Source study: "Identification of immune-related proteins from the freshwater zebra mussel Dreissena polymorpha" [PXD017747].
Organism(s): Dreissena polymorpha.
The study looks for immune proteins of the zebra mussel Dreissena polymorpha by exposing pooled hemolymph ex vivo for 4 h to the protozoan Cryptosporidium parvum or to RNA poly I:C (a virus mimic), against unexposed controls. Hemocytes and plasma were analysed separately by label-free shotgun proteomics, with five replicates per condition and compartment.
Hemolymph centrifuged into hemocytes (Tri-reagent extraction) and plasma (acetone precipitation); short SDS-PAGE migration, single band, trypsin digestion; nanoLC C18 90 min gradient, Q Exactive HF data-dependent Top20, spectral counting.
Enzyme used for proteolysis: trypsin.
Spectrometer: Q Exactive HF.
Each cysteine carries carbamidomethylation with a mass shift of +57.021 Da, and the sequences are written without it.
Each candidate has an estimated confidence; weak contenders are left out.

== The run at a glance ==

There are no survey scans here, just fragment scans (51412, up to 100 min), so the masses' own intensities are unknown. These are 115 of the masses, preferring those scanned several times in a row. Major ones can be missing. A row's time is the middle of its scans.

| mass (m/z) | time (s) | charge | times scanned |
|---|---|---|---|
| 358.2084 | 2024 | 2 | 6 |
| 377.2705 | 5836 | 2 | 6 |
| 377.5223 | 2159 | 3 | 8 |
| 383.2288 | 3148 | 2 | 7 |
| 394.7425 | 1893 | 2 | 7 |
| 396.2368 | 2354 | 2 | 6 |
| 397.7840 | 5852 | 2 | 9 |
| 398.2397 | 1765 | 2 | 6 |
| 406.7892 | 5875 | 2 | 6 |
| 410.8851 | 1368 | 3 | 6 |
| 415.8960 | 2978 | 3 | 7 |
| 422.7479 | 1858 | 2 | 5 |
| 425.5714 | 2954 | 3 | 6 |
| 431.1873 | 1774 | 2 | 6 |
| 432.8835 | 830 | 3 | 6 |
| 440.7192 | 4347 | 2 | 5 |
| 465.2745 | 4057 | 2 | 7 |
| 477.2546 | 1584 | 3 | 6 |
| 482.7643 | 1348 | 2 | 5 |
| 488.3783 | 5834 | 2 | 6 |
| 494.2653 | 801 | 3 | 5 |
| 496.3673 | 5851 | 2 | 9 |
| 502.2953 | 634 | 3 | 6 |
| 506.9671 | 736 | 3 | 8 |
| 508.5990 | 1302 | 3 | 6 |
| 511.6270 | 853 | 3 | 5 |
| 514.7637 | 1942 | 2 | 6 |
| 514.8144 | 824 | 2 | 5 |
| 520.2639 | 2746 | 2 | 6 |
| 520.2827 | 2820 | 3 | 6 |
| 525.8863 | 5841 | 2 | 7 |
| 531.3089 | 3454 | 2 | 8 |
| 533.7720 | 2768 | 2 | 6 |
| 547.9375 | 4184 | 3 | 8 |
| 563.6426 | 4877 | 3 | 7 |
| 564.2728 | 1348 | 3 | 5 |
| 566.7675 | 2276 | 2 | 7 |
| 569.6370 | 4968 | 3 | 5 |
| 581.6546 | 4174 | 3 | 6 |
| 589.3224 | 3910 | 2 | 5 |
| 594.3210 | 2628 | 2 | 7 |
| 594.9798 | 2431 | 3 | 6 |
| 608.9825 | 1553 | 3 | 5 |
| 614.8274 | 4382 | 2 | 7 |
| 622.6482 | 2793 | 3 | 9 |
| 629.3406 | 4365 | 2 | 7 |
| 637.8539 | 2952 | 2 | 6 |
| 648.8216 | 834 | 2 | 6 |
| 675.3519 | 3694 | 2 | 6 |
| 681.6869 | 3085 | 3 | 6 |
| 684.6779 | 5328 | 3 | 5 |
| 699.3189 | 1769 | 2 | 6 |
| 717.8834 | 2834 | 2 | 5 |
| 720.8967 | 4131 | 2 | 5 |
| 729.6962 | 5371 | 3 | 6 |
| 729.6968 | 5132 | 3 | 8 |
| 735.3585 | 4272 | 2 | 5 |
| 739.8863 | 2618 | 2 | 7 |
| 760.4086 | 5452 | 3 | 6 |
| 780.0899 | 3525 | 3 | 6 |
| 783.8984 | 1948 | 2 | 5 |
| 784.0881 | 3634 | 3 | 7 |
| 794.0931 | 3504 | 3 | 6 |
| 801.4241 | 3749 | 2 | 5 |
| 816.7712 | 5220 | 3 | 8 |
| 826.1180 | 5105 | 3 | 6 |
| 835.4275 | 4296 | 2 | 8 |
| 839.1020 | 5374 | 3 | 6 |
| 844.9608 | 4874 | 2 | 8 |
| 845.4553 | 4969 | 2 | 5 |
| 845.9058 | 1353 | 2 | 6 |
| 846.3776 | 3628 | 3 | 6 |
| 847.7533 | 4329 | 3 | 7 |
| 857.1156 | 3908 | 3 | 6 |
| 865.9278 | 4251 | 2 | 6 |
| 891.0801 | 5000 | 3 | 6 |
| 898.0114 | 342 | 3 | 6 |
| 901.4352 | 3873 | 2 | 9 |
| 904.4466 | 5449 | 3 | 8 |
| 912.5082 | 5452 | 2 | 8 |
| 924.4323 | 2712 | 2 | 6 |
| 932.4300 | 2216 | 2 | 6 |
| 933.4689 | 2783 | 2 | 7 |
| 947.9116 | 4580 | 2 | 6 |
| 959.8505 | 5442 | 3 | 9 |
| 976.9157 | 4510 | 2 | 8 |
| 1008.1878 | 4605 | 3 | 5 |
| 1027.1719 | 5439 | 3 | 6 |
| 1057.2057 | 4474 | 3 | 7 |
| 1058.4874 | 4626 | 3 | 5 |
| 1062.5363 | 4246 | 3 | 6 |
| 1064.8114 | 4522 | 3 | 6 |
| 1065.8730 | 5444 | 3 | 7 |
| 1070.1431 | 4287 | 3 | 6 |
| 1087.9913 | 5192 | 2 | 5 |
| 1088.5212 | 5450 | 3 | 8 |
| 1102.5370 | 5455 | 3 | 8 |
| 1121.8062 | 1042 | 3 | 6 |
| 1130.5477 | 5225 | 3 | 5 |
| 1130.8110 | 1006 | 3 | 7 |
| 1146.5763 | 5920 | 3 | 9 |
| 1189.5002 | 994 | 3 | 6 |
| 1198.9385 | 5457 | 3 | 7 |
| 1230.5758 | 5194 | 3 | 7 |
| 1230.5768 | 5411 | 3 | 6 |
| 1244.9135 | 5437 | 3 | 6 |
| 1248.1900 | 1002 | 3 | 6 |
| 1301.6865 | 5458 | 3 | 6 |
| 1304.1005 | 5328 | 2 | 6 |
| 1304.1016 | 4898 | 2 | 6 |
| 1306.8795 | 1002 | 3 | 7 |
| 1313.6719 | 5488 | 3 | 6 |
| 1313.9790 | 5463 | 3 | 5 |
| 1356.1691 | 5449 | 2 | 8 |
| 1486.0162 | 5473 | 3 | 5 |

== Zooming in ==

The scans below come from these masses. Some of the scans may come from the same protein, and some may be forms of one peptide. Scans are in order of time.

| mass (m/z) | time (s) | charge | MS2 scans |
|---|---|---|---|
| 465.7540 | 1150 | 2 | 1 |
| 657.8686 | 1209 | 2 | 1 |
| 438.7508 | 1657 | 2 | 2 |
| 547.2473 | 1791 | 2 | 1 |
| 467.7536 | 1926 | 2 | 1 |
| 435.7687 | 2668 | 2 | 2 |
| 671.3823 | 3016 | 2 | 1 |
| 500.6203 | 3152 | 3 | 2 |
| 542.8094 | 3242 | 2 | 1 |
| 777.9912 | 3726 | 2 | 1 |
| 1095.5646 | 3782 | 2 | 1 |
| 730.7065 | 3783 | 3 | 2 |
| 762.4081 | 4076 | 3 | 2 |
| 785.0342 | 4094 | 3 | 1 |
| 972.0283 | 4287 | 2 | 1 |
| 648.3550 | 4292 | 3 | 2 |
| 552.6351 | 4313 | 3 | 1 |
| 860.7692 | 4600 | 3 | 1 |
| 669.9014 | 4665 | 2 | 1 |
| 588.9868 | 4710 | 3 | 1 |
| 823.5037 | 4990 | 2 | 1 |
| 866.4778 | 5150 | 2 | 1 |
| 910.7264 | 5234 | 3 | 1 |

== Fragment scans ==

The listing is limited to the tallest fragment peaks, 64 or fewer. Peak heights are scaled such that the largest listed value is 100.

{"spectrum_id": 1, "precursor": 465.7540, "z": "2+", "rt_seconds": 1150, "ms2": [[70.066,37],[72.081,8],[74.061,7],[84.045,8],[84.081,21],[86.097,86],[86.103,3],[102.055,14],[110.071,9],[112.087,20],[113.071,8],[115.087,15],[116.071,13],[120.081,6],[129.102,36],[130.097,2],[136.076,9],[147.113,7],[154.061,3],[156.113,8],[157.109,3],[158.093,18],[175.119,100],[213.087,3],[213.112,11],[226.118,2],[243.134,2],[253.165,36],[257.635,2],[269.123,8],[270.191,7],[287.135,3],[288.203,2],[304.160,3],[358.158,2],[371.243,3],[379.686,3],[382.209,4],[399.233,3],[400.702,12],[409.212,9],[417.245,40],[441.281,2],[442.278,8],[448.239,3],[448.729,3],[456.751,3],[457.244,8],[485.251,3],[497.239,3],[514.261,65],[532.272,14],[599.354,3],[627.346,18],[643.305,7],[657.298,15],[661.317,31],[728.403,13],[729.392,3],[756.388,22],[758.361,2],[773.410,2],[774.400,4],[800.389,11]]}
Interpretation: LREDLER
Confidence in the match: probable, 90%
Fragment ions:
ion	m/z
imm(E-H2O)	84.05
imm(L/I)	86.10
imm(E)	102.06
imm(R-NH3)	112.09
y1-H2O	157.11
y1-NH3	158.09
y1	175.12
internal LE	243.13
b2-NH3	253.17
b4²⁺	257.64
b2	270.19
y2-NH3	287.14
y2	304.16
internal EDL	358.16
a3	371.24
b3-NH3	382.21
b3	399.23
y6-NH3²⁺	400.70
y6²⁺	409.21
y3	417.25
prec-H2O²⁺	456.75
prec-NH3²⁺	457.24
b4-NH3	497.24
b4	514.26
y4	532.27
a5	599.35
b5	627.35
y5-H2O	643.31
y5	661.32
b6	756.39
y6-NH3	800.39

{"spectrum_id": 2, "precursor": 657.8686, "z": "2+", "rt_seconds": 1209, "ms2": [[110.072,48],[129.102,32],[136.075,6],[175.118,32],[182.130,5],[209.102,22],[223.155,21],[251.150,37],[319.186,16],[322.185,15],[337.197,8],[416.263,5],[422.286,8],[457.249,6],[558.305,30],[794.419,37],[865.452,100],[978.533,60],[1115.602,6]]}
Interpretation: KAHLASQYIQR
Confidence in the match: secure, 99%
From: RRM domain-containing protein (DPMN_183031, A0A9D4I554)
Fragment ions:
ion	m/z
imm(H)	110.07
imm(Y)	136.08
y1	175.12
b2-H2O	182.13
internal AH	209.10
internal HL-CO	223.16
internal HL	251.15
b3-H2O	319.19
internal AHL	322.19
b3	337.20
y3	416.26
y9²⁺	558.31
y6	794.42
y7	865.45
y8	978.53
y9	1115.60

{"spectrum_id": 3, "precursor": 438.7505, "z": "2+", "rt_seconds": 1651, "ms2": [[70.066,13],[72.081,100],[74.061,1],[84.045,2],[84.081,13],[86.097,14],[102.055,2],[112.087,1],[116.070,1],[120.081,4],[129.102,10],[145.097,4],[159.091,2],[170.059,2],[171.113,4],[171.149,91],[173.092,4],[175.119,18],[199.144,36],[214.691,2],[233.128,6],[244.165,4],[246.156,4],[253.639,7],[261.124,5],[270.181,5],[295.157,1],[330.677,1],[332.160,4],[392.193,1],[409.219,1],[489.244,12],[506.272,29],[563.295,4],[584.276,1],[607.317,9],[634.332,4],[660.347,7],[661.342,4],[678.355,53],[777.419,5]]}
Interpretation: VVATPYAR
Confidence in the match: secure, 99%
From: Acetyltransferase component of pyruvate dehydrogenase complex (DPMN_022734, A0A9D4SB08)
Fragment ions:
ion	m/z
imm(P)	70.07
imm(V)	72.08
imm(T)	74.06
imm(R-NH3)	112.09
internal AT-CO	145.10
internal VA	171.11
a2	171.15
internal AT	173.09
y1	175.12
b2	199.14
internal PY-CO	233.13
y2	246.16
y4²⁺	253.64
internal PY	261.12
b3	270.18
y5-H2O²⁺	295.16
y6-H2O²⁺	330.68
internal PYA	332.16
y3-NH3	392.19
y3	409.22
y4-NH3	489.24
y4	506.27
y5	607.32
y6-H2O	660.35
y6	678.36
y7	777.42

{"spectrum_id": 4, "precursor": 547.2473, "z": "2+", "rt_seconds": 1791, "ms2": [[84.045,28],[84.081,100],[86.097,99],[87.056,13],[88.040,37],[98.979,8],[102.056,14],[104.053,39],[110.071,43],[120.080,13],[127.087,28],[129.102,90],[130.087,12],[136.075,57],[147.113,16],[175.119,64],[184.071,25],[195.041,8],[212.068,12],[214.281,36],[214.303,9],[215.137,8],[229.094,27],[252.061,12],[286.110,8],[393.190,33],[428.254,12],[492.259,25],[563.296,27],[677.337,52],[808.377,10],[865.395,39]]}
Interpretation: NNGMNAVSMR
Confidence in the match: secure, 99%
From: Band 7 domain-containing protein (DPMN_116482, A0A9D4KNN3)
Fragment ions:
ion	m/z
a1	87.06
imm(M)	104.05
y1	175.12
b2-NH3	212.07
b2	229.09
b3	286.11
y3	393.19
y4	492.26
y5	563.30
y6	677.34
y7	808.38
y8	865.40

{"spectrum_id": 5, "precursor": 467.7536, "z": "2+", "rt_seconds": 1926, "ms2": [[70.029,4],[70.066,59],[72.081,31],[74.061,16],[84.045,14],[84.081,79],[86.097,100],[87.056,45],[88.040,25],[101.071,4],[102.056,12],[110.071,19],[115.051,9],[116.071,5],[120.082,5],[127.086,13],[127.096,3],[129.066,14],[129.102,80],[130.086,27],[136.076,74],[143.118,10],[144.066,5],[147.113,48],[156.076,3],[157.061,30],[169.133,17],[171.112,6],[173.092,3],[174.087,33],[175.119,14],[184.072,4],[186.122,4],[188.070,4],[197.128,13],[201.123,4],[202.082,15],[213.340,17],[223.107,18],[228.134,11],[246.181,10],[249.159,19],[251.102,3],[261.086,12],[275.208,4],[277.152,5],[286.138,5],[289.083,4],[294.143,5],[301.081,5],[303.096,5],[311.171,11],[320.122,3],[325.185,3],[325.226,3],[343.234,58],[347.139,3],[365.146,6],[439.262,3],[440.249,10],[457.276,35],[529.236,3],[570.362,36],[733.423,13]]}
Interpretation: NSYINPVK
Confidence in the match: secure, 99%
From: Uncharacterized protein (DPMN_131499, A0A9D4K2D6)
Fragment ions:
ion	m/z
imm(P)	70.07
imm(V)	72.08
imm(K-NH3)	84.08
imm(L/I)	86.10
a1	87.06
y1-H2O	129.10
y1-NH3	130.09
imm(Y)	136.08
y1	147.11
internal PV-CO	169.13
a2	174.09
b2-H2O	184.07
internal PV	197.13
b2	202.08
internal SY-CO	223.11
internal IN	228.13
y2	246.18
internal YI-CO	249.16
internal SY	251.10
internal YI	277.15
internal NPV	311.17
internal INP	325.19
y3-H2O	325.23
y3	343.23
b3-H2O	347.14
b3	365.15
y4-NH3	440.25
y4	457.28
y5	570.36
y6	733.42

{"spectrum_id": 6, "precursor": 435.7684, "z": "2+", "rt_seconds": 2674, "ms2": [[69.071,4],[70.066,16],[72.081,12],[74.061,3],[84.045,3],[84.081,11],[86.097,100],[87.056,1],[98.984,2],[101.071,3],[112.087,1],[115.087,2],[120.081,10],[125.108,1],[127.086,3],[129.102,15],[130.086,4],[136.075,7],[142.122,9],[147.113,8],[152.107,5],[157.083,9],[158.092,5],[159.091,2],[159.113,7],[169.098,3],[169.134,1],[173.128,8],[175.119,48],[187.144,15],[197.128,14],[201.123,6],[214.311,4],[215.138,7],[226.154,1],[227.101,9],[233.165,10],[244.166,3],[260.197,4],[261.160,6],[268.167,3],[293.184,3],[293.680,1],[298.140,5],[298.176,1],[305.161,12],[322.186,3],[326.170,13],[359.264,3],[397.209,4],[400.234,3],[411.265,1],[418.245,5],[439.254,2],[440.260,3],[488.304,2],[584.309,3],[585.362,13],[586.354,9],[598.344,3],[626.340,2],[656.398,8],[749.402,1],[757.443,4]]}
Interpretation: LTAPEVLK
Confidence in the match: secure, 99%
From: Ribosomal protein S6 kinase (DPMN_046043, A0A9D4I1X2)
Fragment ions:
ion	m/z
imm(P)	70.07
imm(V)	72.08
imm(T)	74.06
imm(E-H2O)	84.05
imm(K-NH3)	84.08
imm(L/I)	86.10
y1-H2O	129.10
y1-NH3	130.09
y1	147.11
internal AP	169.10
a2	187.14
b2-H2O	197.13
b2	215.14
internal PE	227.10
y2	260.20
b3-H2O	268.17
y5²⁺	293.18
internal APE	298.14
internal PEV	326.17
y3	359.26
internal APEV	397.21
internal PEVL	439.25
y4	488.30
y5	585.36
y6	656.40
y7	757.44

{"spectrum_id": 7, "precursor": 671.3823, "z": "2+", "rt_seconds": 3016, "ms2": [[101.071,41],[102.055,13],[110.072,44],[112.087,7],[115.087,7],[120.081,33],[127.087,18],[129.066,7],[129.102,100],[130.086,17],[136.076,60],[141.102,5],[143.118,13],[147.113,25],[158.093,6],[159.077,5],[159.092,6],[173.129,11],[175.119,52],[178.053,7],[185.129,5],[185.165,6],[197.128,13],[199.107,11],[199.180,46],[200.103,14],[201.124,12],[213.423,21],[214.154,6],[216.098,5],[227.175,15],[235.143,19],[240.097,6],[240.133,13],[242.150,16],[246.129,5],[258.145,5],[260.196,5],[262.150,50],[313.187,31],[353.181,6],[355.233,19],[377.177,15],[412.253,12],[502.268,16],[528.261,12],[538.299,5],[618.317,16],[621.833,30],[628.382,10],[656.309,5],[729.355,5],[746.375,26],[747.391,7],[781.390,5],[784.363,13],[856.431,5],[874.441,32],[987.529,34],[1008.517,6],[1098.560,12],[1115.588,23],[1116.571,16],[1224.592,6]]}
Interpretation: IIQLQQQLDSR
Confidence in the match: probable, 90%
From: Myosin motor domain-containing protein (DPMN_028557, A0A9D4LXH1)
Fragment ions:
ion	m/z
imm(Q)	101.07
imm(R-NH3)	112.09
y1-NH3	158.09
y1	175.12
a2	199.18
b2	227.18
y2	262.15
b3	355.23
y3	377.18
y5	618.32
y6-NH3	729.36
y6	746.38
y7-H2O	856.43
y7	874.44
y8	987.53
y9-NH3	1098.56
y9	1115.59

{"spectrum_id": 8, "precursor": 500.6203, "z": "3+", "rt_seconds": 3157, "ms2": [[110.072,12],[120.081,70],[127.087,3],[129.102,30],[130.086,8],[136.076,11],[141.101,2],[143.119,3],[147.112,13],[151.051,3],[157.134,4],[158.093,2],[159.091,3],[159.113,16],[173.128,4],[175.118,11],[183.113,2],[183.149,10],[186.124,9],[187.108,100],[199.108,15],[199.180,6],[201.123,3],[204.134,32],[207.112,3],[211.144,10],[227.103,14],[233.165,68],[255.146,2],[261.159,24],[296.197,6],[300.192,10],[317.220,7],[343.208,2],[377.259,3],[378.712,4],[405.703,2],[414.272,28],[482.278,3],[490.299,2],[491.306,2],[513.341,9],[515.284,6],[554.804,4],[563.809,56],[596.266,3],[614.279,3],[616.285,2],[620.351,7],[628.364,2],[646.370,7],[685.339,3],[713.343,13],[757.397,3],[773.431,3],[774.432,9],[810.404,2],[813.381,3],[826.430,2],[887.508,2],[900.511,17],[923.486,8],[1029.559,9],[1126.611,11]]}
Interpretation: IFLPEGSKDVPIGK
Confidence in the match: secure, 99%
From: Acetyltransferase component of pyruvate dehydrogenase complex (DPMN_022734, A0A9D4SB08)
Fragment ions:
ion	m/z
imm(F)	120.08
y1-H2O	129.10
y1-NH3	130.09
y1	147.11
y3²⁺	159.11
internal LP-CO	183.15
y2-H2O	186.12
y2-NH3	187.11
internal PE-CO	199.11
y2	204.13
internal LP	211.14
internal PE	227.10
a2	233.17
b2	261.16
y3-NH3	300.19
y3	317.22
y4	414.27
y5	513.34
y10²⁺	515.28
y11-H2O²⁺	554.80
y11²⁺	563.81
internal PEGSKD	614.28
y12²⁺	620.35
y6	628.36
y9	900.51
y10	1029.56
y11	1126.61

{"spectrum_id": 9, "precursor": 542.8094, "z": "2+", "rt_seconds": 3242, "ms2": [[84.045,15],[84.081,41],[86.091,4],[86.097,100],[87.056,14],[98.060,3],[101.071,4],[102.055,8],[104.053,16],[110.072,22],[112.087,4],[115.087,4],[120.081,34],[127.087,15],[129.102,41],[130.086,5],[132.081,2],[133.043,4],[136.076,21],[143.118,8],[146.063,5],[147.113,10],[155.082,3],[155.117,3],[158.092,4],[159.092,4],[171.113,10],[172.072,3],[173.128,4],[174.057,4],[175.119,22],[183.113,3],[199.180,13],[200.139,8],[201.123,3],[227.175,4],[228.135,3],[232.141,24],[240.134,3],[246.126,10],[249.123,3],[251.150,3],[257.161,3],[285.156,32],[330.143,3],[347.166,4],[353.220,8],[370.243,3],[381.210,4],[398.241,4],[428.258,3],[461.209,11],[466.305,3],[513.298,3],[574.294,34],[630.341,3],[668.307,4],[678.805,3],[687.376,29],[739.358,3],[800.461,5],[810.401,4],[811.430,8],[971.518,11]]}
Interpretation: not identified

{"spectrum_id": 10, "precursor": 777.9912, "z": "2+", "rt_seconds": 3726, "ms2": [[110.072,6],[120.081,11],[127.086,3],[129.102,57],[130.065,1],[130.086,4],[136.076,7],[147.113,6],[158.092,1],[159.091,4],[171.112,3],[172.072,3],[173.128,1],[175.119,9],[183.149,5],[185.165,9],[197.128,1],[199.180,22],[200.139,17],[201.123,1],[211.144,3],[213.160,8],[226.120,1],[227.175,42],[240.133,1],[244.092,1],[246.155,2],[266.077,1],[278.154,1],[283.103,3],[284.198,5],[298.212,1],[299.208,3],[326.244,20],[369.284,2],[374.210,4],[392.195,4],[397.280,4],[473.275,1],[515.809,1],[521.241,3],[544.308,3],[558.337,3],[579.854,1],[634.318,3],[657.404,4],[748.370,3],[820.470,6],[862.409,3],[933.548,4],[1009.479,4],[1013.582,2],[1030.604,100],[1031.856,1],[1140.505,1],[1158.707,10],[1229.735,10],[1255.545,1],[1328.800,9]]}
Interpretation: IIVAKPLYVALAQR
Confidence in the match: secure, 99%
From: RRM domain-containing protein (DPMN_183031, A0A9D4I554)
Fragment ions:
ion	m/z
imm(Y)	136.08
y1-NH3	158.09
internal VA	171.11
y1	175.12
internal PL-CO	183.15
internal IV-CO	185.17
a2	199.18
internal AK	200.14
internal PL	211.14
internal IV	213.16
b2	227.18
internal IVA	284.20
internal VAK	299.21
b3	326.24
a4	369.28
y3	374.21
b4	397.28
internal PLYV	473.28
y9²⁺	515.81
y5	558.34
y10²⁺	579.85
y6	657.40
y7	820.47
y8	933.55
y9-NH3	1013.58
y9	1030.60
y10	1158.71
y11	1229.74
y12	1328.80

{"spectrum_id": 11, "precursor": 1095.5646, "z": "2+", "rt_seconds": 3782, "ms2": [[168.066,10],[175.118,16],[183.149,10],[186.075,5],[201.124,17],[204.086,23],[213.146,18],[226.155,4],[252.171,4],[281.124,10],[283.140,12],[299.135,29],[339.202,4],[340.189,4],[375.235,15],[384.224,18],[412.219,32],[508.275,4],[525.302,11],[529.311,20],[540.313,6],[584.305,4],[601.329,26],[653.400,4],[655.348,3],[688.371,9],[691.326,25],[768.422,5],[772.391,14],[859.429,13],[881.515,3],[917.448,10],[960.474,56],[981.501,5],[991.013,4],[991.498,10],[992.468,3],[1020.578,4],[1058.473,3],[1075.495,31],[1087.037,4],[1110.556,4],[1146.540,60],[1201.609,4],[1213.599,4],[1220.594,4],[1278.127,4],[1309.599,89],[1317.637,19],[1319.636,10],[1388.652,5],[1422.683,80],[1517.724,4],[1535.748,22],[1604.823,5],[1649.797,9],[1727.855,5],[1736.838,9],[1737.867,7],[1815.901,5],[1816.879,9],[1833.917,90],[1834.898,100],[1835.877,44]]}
Interpretation: DLKPSNILYADTSGNPESLR
Confidence in the match: probable, 90%
From: Ribosomal protein S6 kinase (DPMN_046043, A0A9D4I1X2)
Fragment ions:
ion	m/z
y1	175.12
a2	201.12
internal KP	226.16
internal PSN-H2O	281.12
internal PSN	299.14
b3-H2O	339.20
b3-NH3	340.19
y3	375.24
internal PSNI	412.22
internal PSNIL	525.30
y5-NH3	584.31
y5	601.33
b6	655.35
b7	768.42
y7	772.39
y8	859.43
b8	881.52
y17²⁺	917.45
y9	960.47
y18²⁺	981.50
y10-NH3	1058.47
y10	1075.50
prec-NH3²⁺	1087.04
y11	1146.54
b11-NH3	1213.60
y12	1309.60
y13	1422.68
y14	1535.75
y15	1649.80
y16	1736.84
b17	1815.90
y17-NH3	1816.88
y17	1833.92

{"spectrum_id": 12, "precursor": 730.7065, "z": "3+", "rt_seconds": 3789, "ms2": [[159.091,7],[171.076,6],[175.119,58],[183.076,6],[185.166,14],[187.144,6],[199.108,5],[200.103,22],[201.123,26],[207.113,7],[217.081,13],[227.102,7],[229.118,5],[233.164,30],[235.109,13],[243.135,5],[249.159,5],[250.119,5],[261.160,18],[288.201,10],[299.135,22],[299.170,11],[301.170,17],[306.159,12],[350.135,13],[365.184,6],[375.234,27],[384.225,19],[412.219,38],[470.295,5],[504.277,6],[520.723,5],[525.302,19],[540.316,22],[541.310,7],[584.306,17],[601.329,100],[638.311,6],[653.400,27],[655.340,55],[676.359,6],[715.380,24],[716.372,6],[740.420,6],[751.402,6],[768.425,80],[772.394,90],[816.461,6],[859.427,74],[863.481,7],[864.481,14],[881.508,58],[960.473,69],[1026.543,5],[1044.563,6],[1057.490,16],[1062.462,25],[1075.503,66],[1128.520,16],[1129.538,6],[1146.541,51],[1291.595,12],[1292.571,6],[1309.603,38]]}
The same neutral mass as scan 11, at another charge and at about the same time. Shared peaks include that scan's y3, y5, y7, y8, y9, y10, y11 and y12.
Interpretation: DLKPSNILYADTSGNPESLR
Confidence in the match: secure, 99%
From: Ribosomal protein S6 kinase (DPMN_046043, A0A9D4I1X2)
Fragment ions:
ion	m/z
y1	175.12
internal PE-CO	199.11
a2	201.12
internal YA-CO	207.11
internal DT	217.08
internal PE	227.10
b2	229.12
internal YA	235.11
y2	288.20
internal PSN	299.14
y5²⁺	301.17
internal YAD	350.14
y3	375.23
internal PSNI	412.22
y4	504.28
internal PSNIL	525.30
y5-NH3	584.31
y5	601.33
b6-NH3	638.31
b6	655.34
b7-NH3	751.40
b7	768.43
y7	772.39
y8	859.43
b8-NH3	864.48
b8	881.51
y9	960.47
b9	1044.56
y10-H2O	1057.49
y10	1075.50
y11-H2O	1128.52
y11	1146.54
y12-H2O	1291.60
y12-NH3	1292.57
y12	1309.60

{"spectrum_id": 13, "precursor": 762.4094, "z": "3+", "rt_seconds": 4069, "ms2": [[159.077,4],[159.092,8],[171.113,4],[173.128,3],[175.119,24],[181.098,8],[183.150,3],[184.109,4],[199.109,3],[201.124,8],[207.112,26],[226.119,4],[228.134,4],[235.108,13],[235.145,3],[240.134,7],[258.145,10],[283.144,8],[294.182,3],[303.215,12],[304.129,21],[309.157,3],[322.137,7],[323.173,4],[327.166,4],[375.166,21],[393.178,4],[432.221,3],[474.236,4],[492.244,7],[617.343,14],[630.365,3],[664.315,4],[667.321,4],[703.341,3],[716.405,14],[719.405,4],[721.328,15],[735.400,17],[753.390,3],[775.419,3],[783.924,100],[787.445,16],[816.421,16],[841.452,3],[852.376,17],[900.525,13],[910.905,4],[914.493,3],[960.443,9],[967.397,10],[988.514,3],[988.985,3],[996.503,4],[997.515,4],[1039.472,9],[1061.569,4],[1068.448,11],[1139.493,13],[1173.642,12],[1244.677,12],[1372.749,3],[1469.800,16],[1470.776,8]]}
Interpretation: SFSAVINPPQACILAVGGAEKR
Confidence in the match: secure, 99%
From: Acetyltransferase component of pyruvate dehydrogenase complex (DPMN_022734, A0A9D4SB08)
Fragment ions:
ion	m/z
internal SA	159.08
internal AV	171.11
y1	175.12
a2	207.11
internal PQ	226.12
internal IN	228.13
b2	235.11
internal EK-H2O	240.13
internal EK	258.15
y2	303.22
b3-H2O	304.13
internal NPP	309.16
b3	322.14
internal PPQ	323.17
b4-H2O	375.17
b4	393.18
b5-H2O	474.24
b5	492.24
y6	617.34
internal PPQACI	667.32
y7	716.41
y14²⁺	735.40
y15-NH3²⁺	775.42
y15²⁺	783.92
y8	787.45
b8	816.42
y9	900.53
y11	1173.64
y12	1244.68
y13	1372.75
y14	1469.80

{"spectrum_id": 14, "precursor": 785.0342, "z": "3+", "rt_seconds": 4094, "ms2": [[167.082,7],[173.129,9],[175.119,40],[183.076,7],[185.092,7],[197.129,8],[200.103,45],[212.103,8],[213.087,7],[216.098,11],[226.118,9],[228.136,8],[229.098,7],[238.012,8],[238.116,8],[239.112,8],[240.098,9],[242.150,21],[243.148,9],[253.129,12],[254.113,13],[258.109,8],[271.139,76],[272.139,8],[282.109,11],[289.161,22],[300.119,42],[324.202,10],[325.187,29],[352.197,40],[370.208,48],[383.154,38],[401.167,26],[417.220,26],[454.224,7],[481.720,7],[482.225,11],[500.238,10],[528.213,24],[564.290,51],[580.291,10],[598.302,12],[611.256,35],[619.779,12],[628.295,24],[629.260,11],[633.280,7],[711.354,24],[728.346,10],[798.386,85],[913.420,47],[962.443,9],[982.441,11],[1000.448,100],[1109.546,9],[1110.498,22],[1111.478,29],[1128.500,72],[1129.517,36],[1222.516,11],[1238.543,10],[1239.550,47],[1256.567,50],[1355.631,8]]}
Interpretation: QAAVPMPSDTVQQSDSFFQNR
Confidence in the match: secure, 99%
From: Sulfatase N-terminal domain-containing protein (DPMN_007145, A0A9D4MSR7)
Fragment ions:
ion	m/z
internal PS-H2O	167.08
y1	175.12
b2-NH3	183.08
internal PS	185.09
internal VP	197.13
b2	200.10
internal QS	216.10
internal VQ	228.14
internal PM	229.10
internal AAV	242.15
a3	243.15
b3-H2O	253.13
b3-NH3	254.11
b3	271.14
y2-NH3	272.14
internal PSD-H2O	282.11
y2	289.16
internal PSD	300.12
b4-H2O	352.20
b4	370.21
internal PSDT	401.17
y3	417.22
internal PSDTV	500.24
internal PMPSD	528.21
y4	564.29
b6-H2O	580.29
b6	598.30
y10-H2O²⁺	619.78
internal PSDTVQ	628.30
internal PMPSDT	629.26
y5	711.35
y6	798.39
y7	913.42
y8-H2O	982.44
y8	1000.45
y9-H2O	1110.50
y9-NH3	1111.48
y9	1128.50
y10-H2O	1238.54
y10-NH3	1239.55
y10	1256.57
y11	1355.63

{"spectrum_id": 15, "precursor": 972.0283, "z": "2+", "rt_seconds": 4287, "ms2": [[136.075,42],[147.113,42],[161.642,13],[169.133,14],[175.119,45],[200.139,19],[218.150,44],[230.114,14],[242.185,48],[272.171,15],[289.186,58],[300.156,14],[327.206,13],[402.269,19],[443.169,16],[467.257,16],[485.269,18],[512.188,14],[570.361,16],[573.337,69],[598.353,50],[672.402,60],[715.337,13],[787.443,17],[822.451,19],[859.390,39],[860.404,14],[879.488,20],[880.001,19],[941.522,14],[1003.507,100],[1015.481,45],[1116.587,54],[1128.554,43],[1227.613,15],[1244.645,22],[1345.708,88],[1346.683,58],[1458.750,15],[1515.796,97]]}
Interpretation: ADLKGLTQISEDVGNLAAK
Confidence in the match: secure, 99%
From: Acetyltransferase component of pyruvate dehydrogenase complex (DPMN_022734, A0A9D4SB08)
Fragment ions:
ion	m/z
y1	147.11
y2-H2O	200.14
y2	218.15
internal TQ	230.11
internal LK	242.19
y3	289.19
b3	300.16
y4	402.27
b5-H2O	467.26
b5	485.27
a6	570.36
y6	573.34
b6	598.35
y7	672.40
y8	787.44
y16²⁺	822.45
y10	1003.51
y11	1116.59
y12-NH3	1227.61
y12	1244.65
y13	1345.71
y15	1515.80

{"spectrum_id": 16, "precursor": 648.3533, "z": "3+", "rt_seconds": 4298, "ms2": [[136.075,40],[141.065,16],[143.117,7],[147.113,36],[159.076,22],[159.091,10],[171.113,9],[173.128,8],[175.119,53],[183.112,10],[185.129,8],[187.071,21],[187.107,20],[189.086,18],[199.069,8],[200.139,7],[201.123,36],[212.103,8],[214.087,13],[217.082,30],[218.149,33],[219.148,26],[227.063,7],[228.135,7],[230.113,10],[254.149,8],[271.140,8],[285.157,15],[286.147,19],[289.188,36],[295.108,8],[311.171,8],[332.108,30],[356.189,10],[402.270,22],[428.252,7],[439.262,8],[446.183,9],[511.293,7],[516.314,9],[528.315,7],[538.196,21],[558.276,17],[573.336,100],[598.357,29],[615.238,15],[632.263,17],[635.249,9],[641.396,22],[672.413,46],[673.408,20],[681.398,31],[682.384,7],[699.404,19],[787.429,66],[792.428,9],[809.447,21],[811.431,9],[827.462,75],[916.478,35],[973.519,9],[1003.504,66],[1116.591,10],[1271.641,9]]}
Same neutral mass as scan 15, in a different charge state and at about the same time. Shared peaks include that scan's y1, y2, y3, y4, y6, y8, y10 and y11.
Interpretation: ADLKGLTQISEDVGNLAAK
Confidence in the match: secure, 99%
From: Acetyltransferase component of pyruvate dehydrogenase complex (DPMN_022734, A0A9D4SB08)
Fragment ions:
ion	m/z
internal GL-CO	143.12
y1	147.11
a2	159.08
internal GL	171.11
internal LA	185.13
b2	187.07
internal SE-CO	189.09
y2-H2O	200.14
y2-NH3	201.12
internal TQ-H2O	212.10
internal SE	217.08
y2	218.15
internal NL	228.14
internal TQ	230.11
internal VGN	271.14
internal GNL	285.16
y3	289.19
internal SED	332.11
y4	402.27
b4	428.25
y5	516.31
y6	573.34
b6	598.36
b7-H2O	681.40
b7-NH3	682.38
b7	699.40
y8	787.43
b8-H2O	809.45
b8	827.46
y9	916.48
y10	1003.50
y11	1116.59
b12	1271.64

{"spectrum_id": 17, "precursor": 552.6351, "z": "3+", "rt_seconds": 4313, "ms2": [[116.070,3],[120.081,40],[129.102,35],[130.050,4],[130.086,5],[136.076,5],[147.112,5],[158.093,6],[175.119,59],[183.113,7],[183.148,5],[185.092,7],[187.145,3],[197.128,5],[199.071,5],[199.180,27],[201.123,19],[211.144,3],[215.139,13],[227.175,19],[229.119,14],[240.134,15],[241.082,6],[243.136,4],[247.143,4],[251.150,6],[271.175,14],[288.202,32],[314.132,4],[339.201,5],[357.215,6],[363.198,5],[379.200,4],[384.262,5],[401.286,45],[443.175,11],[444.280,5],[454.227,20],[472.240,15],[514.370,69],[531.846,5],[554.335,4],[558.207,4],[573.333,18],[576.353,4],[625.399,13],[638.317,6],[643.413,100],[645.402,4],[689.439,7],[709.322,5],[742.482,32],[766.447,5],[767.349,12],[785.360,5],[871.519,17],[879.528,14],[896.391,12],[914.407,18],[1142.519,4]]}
Interpretation: EKVDPSEEVEILLR
Confidence in the match: secure, 99%
From: Ribosomal protein S6 kinase (DPMN_046043, A0A9D4I1X2)
Fragment ions:
ion	m/z
y1-NH3	158.09
y1	175.12
internal PS	185.09
internal IL-CO	199.18
internal EV-CO	201.12
internal EI-CO	215.14
internal IL	227.18
internal EV	229.12
b2-H2O	240.13
internal EI	243.14
y2-NH3	271.18
y2	288.20
internal PSE	314.13
b3-H2O	339.20
b3	357.22
y3-NH3	384.26
y3	401.29
internal PSEE	443.18
b4-H2O	454.23
b4	472.24
y4	514.37
y5-H2O	625.40
b6-H2O	638.32
y5	643.41
y6	742.48
b7-H2O	767.35
b7	785.36
y7	871.52
b8-H2O	896.39
b8	914.41
b10	1142.52

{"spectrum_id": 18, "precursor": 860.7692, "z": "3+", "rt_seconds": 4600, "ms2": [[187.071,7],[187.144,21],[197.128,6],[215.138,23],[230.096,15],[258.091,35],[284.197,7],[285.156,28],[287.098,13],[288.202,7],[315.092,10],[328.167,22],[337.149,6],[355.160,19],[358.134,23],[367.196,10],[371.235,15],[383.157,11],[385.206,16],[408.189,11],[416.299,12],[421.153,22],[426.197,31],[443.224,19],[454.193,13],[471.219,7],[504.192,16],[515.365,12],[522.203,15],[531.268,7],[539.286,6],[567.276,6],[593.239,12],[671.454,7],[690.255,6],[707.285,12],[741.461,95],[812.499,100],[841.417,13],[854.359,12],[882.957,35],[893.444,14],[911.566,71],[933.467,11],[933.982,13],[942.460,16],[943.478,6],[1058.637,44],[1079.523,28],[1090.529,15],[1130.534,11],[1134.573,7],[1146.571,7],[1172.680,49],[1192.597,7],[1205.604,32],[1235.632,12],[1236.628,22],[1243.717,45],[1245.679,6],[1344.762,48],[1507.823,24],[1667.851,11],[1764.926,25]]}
Interpretation: ADNGLLMTPCYTANFVAPEVLKR
Confidence in the match: secure, 98%
From: Ribosomal protein S6 kinase (DPMN_046043, A0A9D4I1X2)
Fragment ions:
ion	m/z
b2	187.07
internal PC-CO	230.10
internal PC	258.09
internal GLL	284.20
internal NGL	285.16
internal DNG	287.10
b4	358.13
y6²⁺	371.24
y3	416.30
internal PCY	421.15
a5	443.22
b5-NH3	454.19
b5	471.22
y4	515.37
internal TPCY	522.20
b6-NH3	567.28
internal PCYTA	593.24
internal PCYTAN	707.29
y6	741.46
y7	812.50
y15²⁺	882.96
y8	911.57
y9	1058.64
y10	1172.68
y11	1243.72
y12	1344.76
y13	1507.82
y14	1667.85
y15	1764.93

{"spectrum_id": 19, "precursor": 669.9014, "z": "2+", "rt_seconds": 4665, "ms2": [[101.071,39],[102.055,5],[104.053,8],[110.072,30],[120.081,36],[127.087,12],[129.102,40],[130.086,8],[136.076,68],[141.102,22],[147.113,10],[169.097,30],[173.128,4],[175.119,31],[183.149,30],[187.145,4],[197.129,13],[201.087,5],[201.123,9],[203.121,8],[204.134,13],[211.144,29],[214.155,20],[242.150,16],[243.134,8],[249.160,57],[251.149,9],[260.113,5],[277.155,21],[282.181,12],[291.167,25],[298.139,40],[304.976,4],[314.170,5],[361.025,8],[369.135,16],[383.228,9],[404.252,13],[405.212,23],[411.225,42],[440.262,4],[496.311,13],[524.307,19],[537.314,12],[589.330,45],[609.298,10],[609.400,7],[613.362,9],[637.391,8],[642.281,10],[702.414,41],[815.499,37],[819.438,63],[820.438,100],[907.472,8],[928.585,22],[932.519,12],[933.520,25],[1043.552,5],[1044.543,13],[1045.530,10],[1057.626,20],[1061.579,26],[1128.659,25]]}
Interpretation: LPAELLLGQLSGK
Confidence in the match: secure, 99%
From: TGF-beta-activated kinase 1 and MAP3K7-binding protein 1 (DPMN_035276, A0A9D4M8F7)
Fragment ions:
ion	m/z
imm(Q)	101.07
imm(E)	102.06
y1-H2O	129.10
y1-NH3	130.09
y1	147.11
a2	183.15
y2	204.13
b2	211.14
b3	282.18
y3	291.17
internal PAE	298.14
internal AEL	314.17
a4	383.23
y4	404.25
b4	411.23
a5	496.31
b5	524.31
y6	589.33
a6	609.40
y12²⁺	613.36
b6	637.39
y7	702.41
y8	815.50
y9	928.59
y10	1057.63
y11	1128.66
Probably mixed in: YIQLPLFSAER (2+, m/z 668.87): y1 175.12, b2 277.16, b3 405.21, y5 609.30, y7 819.44, y8 932.52

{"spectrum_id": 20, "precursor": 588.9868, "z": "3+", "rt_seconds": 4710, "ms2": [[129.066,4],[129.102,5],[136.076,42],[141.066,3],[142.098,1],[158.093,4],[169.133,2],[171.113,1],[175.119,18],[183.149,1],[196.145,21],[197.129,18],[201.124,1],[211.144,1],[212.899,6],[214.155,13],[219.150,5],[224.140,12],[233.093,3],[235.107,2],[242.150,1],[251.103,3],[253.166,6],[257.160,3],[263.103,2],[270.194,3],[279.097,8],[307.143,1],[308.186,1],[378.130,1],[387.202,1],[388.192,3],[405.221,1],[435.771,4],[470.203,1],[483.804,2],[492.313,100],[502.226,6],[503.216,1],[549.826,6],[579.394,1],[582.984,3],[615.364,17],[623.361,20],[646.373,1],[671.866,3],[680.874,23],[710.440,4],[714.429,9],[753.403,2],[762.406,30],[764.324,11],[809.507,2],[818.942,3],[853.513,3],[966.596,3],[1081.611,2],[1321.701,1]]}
Interpretation: QLYDFDIRVPLMVR
Confidence in the match: secure, 99%
From: Sulfatase N-terminal domain-containing protein (DPMN_007145, A0A9D4MSR7)
Fragment ions:
ion	m/z
imm(Y)	136.08
y1-NH3	158.09
internal VP-CO	169.13
y1	175.12
internal PL-CO	183.15
internal VP	197.13
internal PL	211.14
a2	214.16
b2-H2O	224.14
internal DF-CO	235.11
b2	242.15
internal YD-CO	251.10
y2-NH3	257.16
internal DF	263.10
internal IR	270.19
internal YD	279.10
y5²⁺	308.19
internal DFD	378.13
b3-H2O	387.20
y7²⁺	435.77
y8-NH3²⁺	483.80
y8²⁺	492.31
b4-H2O	502.23
b4-NH3	503.22
y9²⁺	549.83
prec-H2O³⁺	582.98
y5	615.36
y10²⁺	623.36
b11-H2O²⁺	671.87
b11²⁺	680.87
y6	714.43
y12-H2O²⁺	753.40
y12²⁺	762.41
b6-H2O	764.32
y13²⁺	818.94
y7-NH3	853.51
y8-NH3	966.60
y9-NH3	1081.61

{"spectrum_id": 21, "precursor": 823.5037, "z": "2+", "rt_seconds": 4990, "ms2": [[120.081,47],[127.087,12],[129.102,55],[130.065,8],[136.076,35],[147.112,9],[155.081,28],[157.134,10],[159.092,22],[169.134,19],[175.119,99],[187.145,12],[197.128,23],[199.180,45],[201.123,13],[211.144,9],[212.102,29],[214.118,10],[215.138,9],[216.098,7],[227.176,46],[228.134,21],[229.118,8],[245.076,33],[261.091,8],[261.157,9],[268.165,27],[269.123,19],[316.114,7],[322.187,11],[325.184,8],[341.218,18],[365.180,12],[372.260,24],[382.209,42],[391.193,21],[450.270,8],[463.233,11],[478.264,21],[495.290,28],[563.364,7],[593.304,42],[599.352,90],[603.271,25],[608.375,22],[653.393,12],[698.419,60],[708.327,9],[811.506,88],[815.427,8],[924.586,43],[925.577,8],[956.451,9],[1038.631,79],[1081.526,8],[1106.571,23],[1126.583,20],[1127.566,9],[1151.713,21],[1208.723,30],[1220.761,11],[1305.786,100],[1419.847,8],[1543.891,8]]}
Interpretation: ILNPGLNILVPVIDR
Confidence in the match: secure, 99%
From: Band 7 domain-containing protein (DPMN_116482, A0A9D4KNN3)
Fragment ions:
ion	m/z
internal PG-CO	127.09
internal PG	155.08
internal VP-CO	169.13
y1	175.12
internal VP	197.13
a2	199.18
internal ID-CO	201.12
internal NP	212.10
b2	227.18
internal LN	228.13
internal ID	229.12
internal PGL	268.17
internal NPG	269.12
internal LNP	325.18
b3	341.22
internal LNPG	382.21
b5-NH3	478.26
b5	495.29
y5	599.35
b6	608.38
y12²⁺	653.39
y6	698.42
y7	811.51
y8	924.59
y9	1038.63
y10	1151.71
y11	1208.72
y12	1305.79
y13	1419.85

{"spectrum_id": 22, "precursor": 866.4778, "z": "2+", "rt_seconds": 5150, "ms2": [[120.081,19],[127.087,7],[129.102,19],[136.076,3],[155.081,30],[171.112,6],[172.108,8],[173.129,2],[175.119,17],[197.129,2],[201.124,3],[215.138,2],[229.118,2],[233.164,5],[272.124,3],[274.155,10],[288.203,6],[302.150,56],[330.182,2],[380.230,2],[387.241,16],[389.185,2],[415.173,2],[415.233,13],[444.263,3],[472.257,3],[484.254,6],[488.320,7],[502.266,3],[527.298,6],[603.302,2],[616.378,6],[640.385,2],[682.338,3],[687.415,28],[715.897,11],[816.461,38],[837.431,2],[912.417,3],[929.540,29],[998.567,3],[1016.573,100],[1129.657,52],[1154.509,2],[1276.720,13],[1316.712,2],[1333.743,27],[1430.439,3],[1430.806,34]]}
Interpretation: LGMPGFLSLEAQSLLR
Confidence in the match: secure, 99%
From: Ribosomal protein S6 kinase (DPMN_046043, A0A9D4I1X2)
Fragment ions:
ion	m/z
imm(F)	120.08
internal PG-CO	127.09
internal PG	155.08
b2	171.11
internal LS-CO	173.13
y1	175.12
internal LS	201.12
a3	274.16
y2	288.20
b3	302.15
internal PGFL	415.23
y4	488.32
internal PGFLS	502.27
b6	603.30
y5	616.38
y6	687.42
y13²⁺	715.90
y7	816.46
y8	929.54
y9-H2O	998.57
y9	1016.57
y10	1129.66
y11	1276.72
y12-NH3	1316.71
y12	1333.74
y13	1430.81

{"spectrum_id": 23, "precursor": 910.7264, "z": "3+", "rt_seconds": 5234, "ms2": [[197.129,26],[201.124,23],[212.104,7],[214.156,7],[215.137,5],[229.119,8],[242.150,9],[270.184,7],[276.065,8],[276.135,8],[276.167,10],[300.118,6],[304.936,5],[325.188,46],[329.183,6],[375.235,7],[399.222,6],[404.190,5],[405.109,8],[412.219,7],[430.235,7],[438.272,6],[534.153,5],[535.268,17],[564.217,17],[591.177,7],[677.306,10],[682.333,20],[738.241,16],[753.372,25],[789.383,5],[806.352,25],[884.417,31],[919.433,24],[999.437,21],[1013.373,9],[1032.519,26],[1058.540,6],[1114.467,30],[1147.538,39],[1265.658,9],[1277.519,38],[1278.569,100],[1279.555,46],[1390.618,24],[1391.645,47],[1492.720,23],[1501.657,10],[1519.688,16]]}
Interpretation: no reliable match
Some peaks fit a peptide that may have been co-isolated: CDEEGFFQPVQLYDDMAFCVTR (3+, m/z 909.73): b2 276.07, y2 276.17, y3 375.24, b3 405.11, b4 534.15, y4 535.27, y5 682.33, b6 738.24, y6 753.37, y7 884.42, y8 999.44, b8 1013.37, y9 1114.47, y11 1390.62

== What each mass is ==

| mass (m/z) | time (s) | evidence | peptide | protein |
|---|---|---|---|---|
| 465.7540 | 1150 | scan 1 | LREDLER | - |
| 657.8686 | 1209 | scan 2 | KAHLASQYIQR | RRM domain-containing protein (A0A9D4I554) |
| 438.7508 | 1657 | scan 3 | VVATPYAR | Acetyltransferase component of pyruvate dehydrogenase complex (A0A9D4SB08) |
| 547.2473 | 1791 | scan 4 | NNGMNAVSMR | Band 7 domain-containing protein (A0A9D4KNN3) |
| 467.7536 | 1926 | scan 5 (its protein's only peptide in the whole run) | NSYINPVK | Uncharacterized protein (A0A9D4K2D6) (rests on one peptide) |
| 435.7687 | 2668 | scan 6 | LTAPEVLK | Ribosomal protein S6 kinase (A0A9D4I1X2) |
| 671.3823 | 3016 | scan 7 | IIQLQQQLDSR | Myosin motor domain-containing protein (A0A9D4LXH1) |
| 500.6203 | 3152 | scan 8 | IFLPEGSKDVPIGK | Acetyltransferase component of pyruvate dehydrogenase complex (A0A9D4SB08) |
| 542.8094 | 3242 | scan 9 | unassigned | - |
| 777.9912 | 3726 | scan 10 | IIVAKPLYVALAQR | RRM domain-containing protein (A0A9D4I554) |
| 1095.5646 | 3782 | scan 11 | DLKPSNILYADTSGNPESLR | Ribosomal protein S6 kinase (A0A9D4I1X2) |
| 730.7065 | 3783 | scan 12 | DLKPSNILYADTSGNPESLR | Ribosomal protein S6 kinase (A0A9D4I1X2) |
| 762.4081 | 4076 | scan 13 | SFSAVINPPQACILAVGGAEKR | Acetyltransferase component of pyruvate dehydrogenase complex (A0A9D4SB08) |
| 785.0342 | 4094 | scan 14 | QAAVPMPSDTVQQSDSFFQNR | Sulfatase N-terminal domain-containing protein (A0A9D4MSR7) |
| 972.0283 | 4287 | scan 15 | ADLKGLTQISEDVGNLAAK | Acetyltransferase component of pyruvate dehydrogenase complex (A0A9D4SB08) |
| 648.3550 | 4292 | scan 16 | ADLKGLTQISEDVGNLAAK | Acetyltransferase component of pyruvate dehydrogenase complex (A0A9D4SB08) |
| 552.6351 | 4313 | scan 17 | EKVDPSEEVEILLR | Ribosomal protein S6 kinase (A0A9D4I1X2) |
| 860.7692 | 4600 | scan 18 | ADNGLLMTPCYTANFVAPEVLKR | Ribosomal protein S6 kinase (A0A9D4I1X2) |
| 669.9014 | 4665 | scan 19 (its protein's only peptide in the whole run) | LPAELLLGQLSGK | TGF-beta-activated kinase 1 and MAP3K7-binding protein 1 (A0A9D4M8F7) (rests on one peptide) |
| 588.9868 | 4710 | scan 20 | QLYDFDIRVPLMVR | Sulfatase N-terminal domain-containing protein (A0A9D4MSR7) |
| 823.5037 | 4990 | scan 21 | ILNPGLNILVPVIDR | Band 7 domain-containing protein (A0A9D4KNN3) |
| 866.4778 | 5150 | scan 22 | LGMPGFLSLEAQSLLR | Ribosomal protein S6 kinase (A0A9D4I1X2) |
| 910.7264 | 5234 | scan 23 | unassigned | - |

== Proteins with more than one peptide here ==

- Scans 2 and 10: 2 peptides of RRM domain-containing protein (DPMN_183031, A0A9D4I554). These scans cover residues 50-63 and 68-78 of its 139 residues.
- Scans 3, 8, 13, 15 and 16: 4 peptides of Acetyltransferase component of pyruvate dehydrogenase complex (DPMN_022734, A0A9D4SB08). These scans cover residues 127-140, 221-228, 395-413 and 441-462 of its 548 residues.
- Scans 4 and 21: 2 peptides of Band 7 domain-containing protein (DPMN_116482, A0A9D4KNN3). These scans cover residues 54-68 and 264-273 of its 373 residues.
- Scans 6, 11, 12, 17, 18 and 22: 5 peptides of Ribosomal protein S6 kinase (DPMN_046043, A0A9D4I1X2). These scans cover residues 277-292, 450-463, 533-552, 564-586 and 662-669 of its 735 residues.
- Scans 14 and 20: 2 peptides of Sulfatase N-terminal domain-containing protein (DPMN_007145, A0A9D4MSR7). These scans cover residues 209-229 and 279-292 of its 466 residues.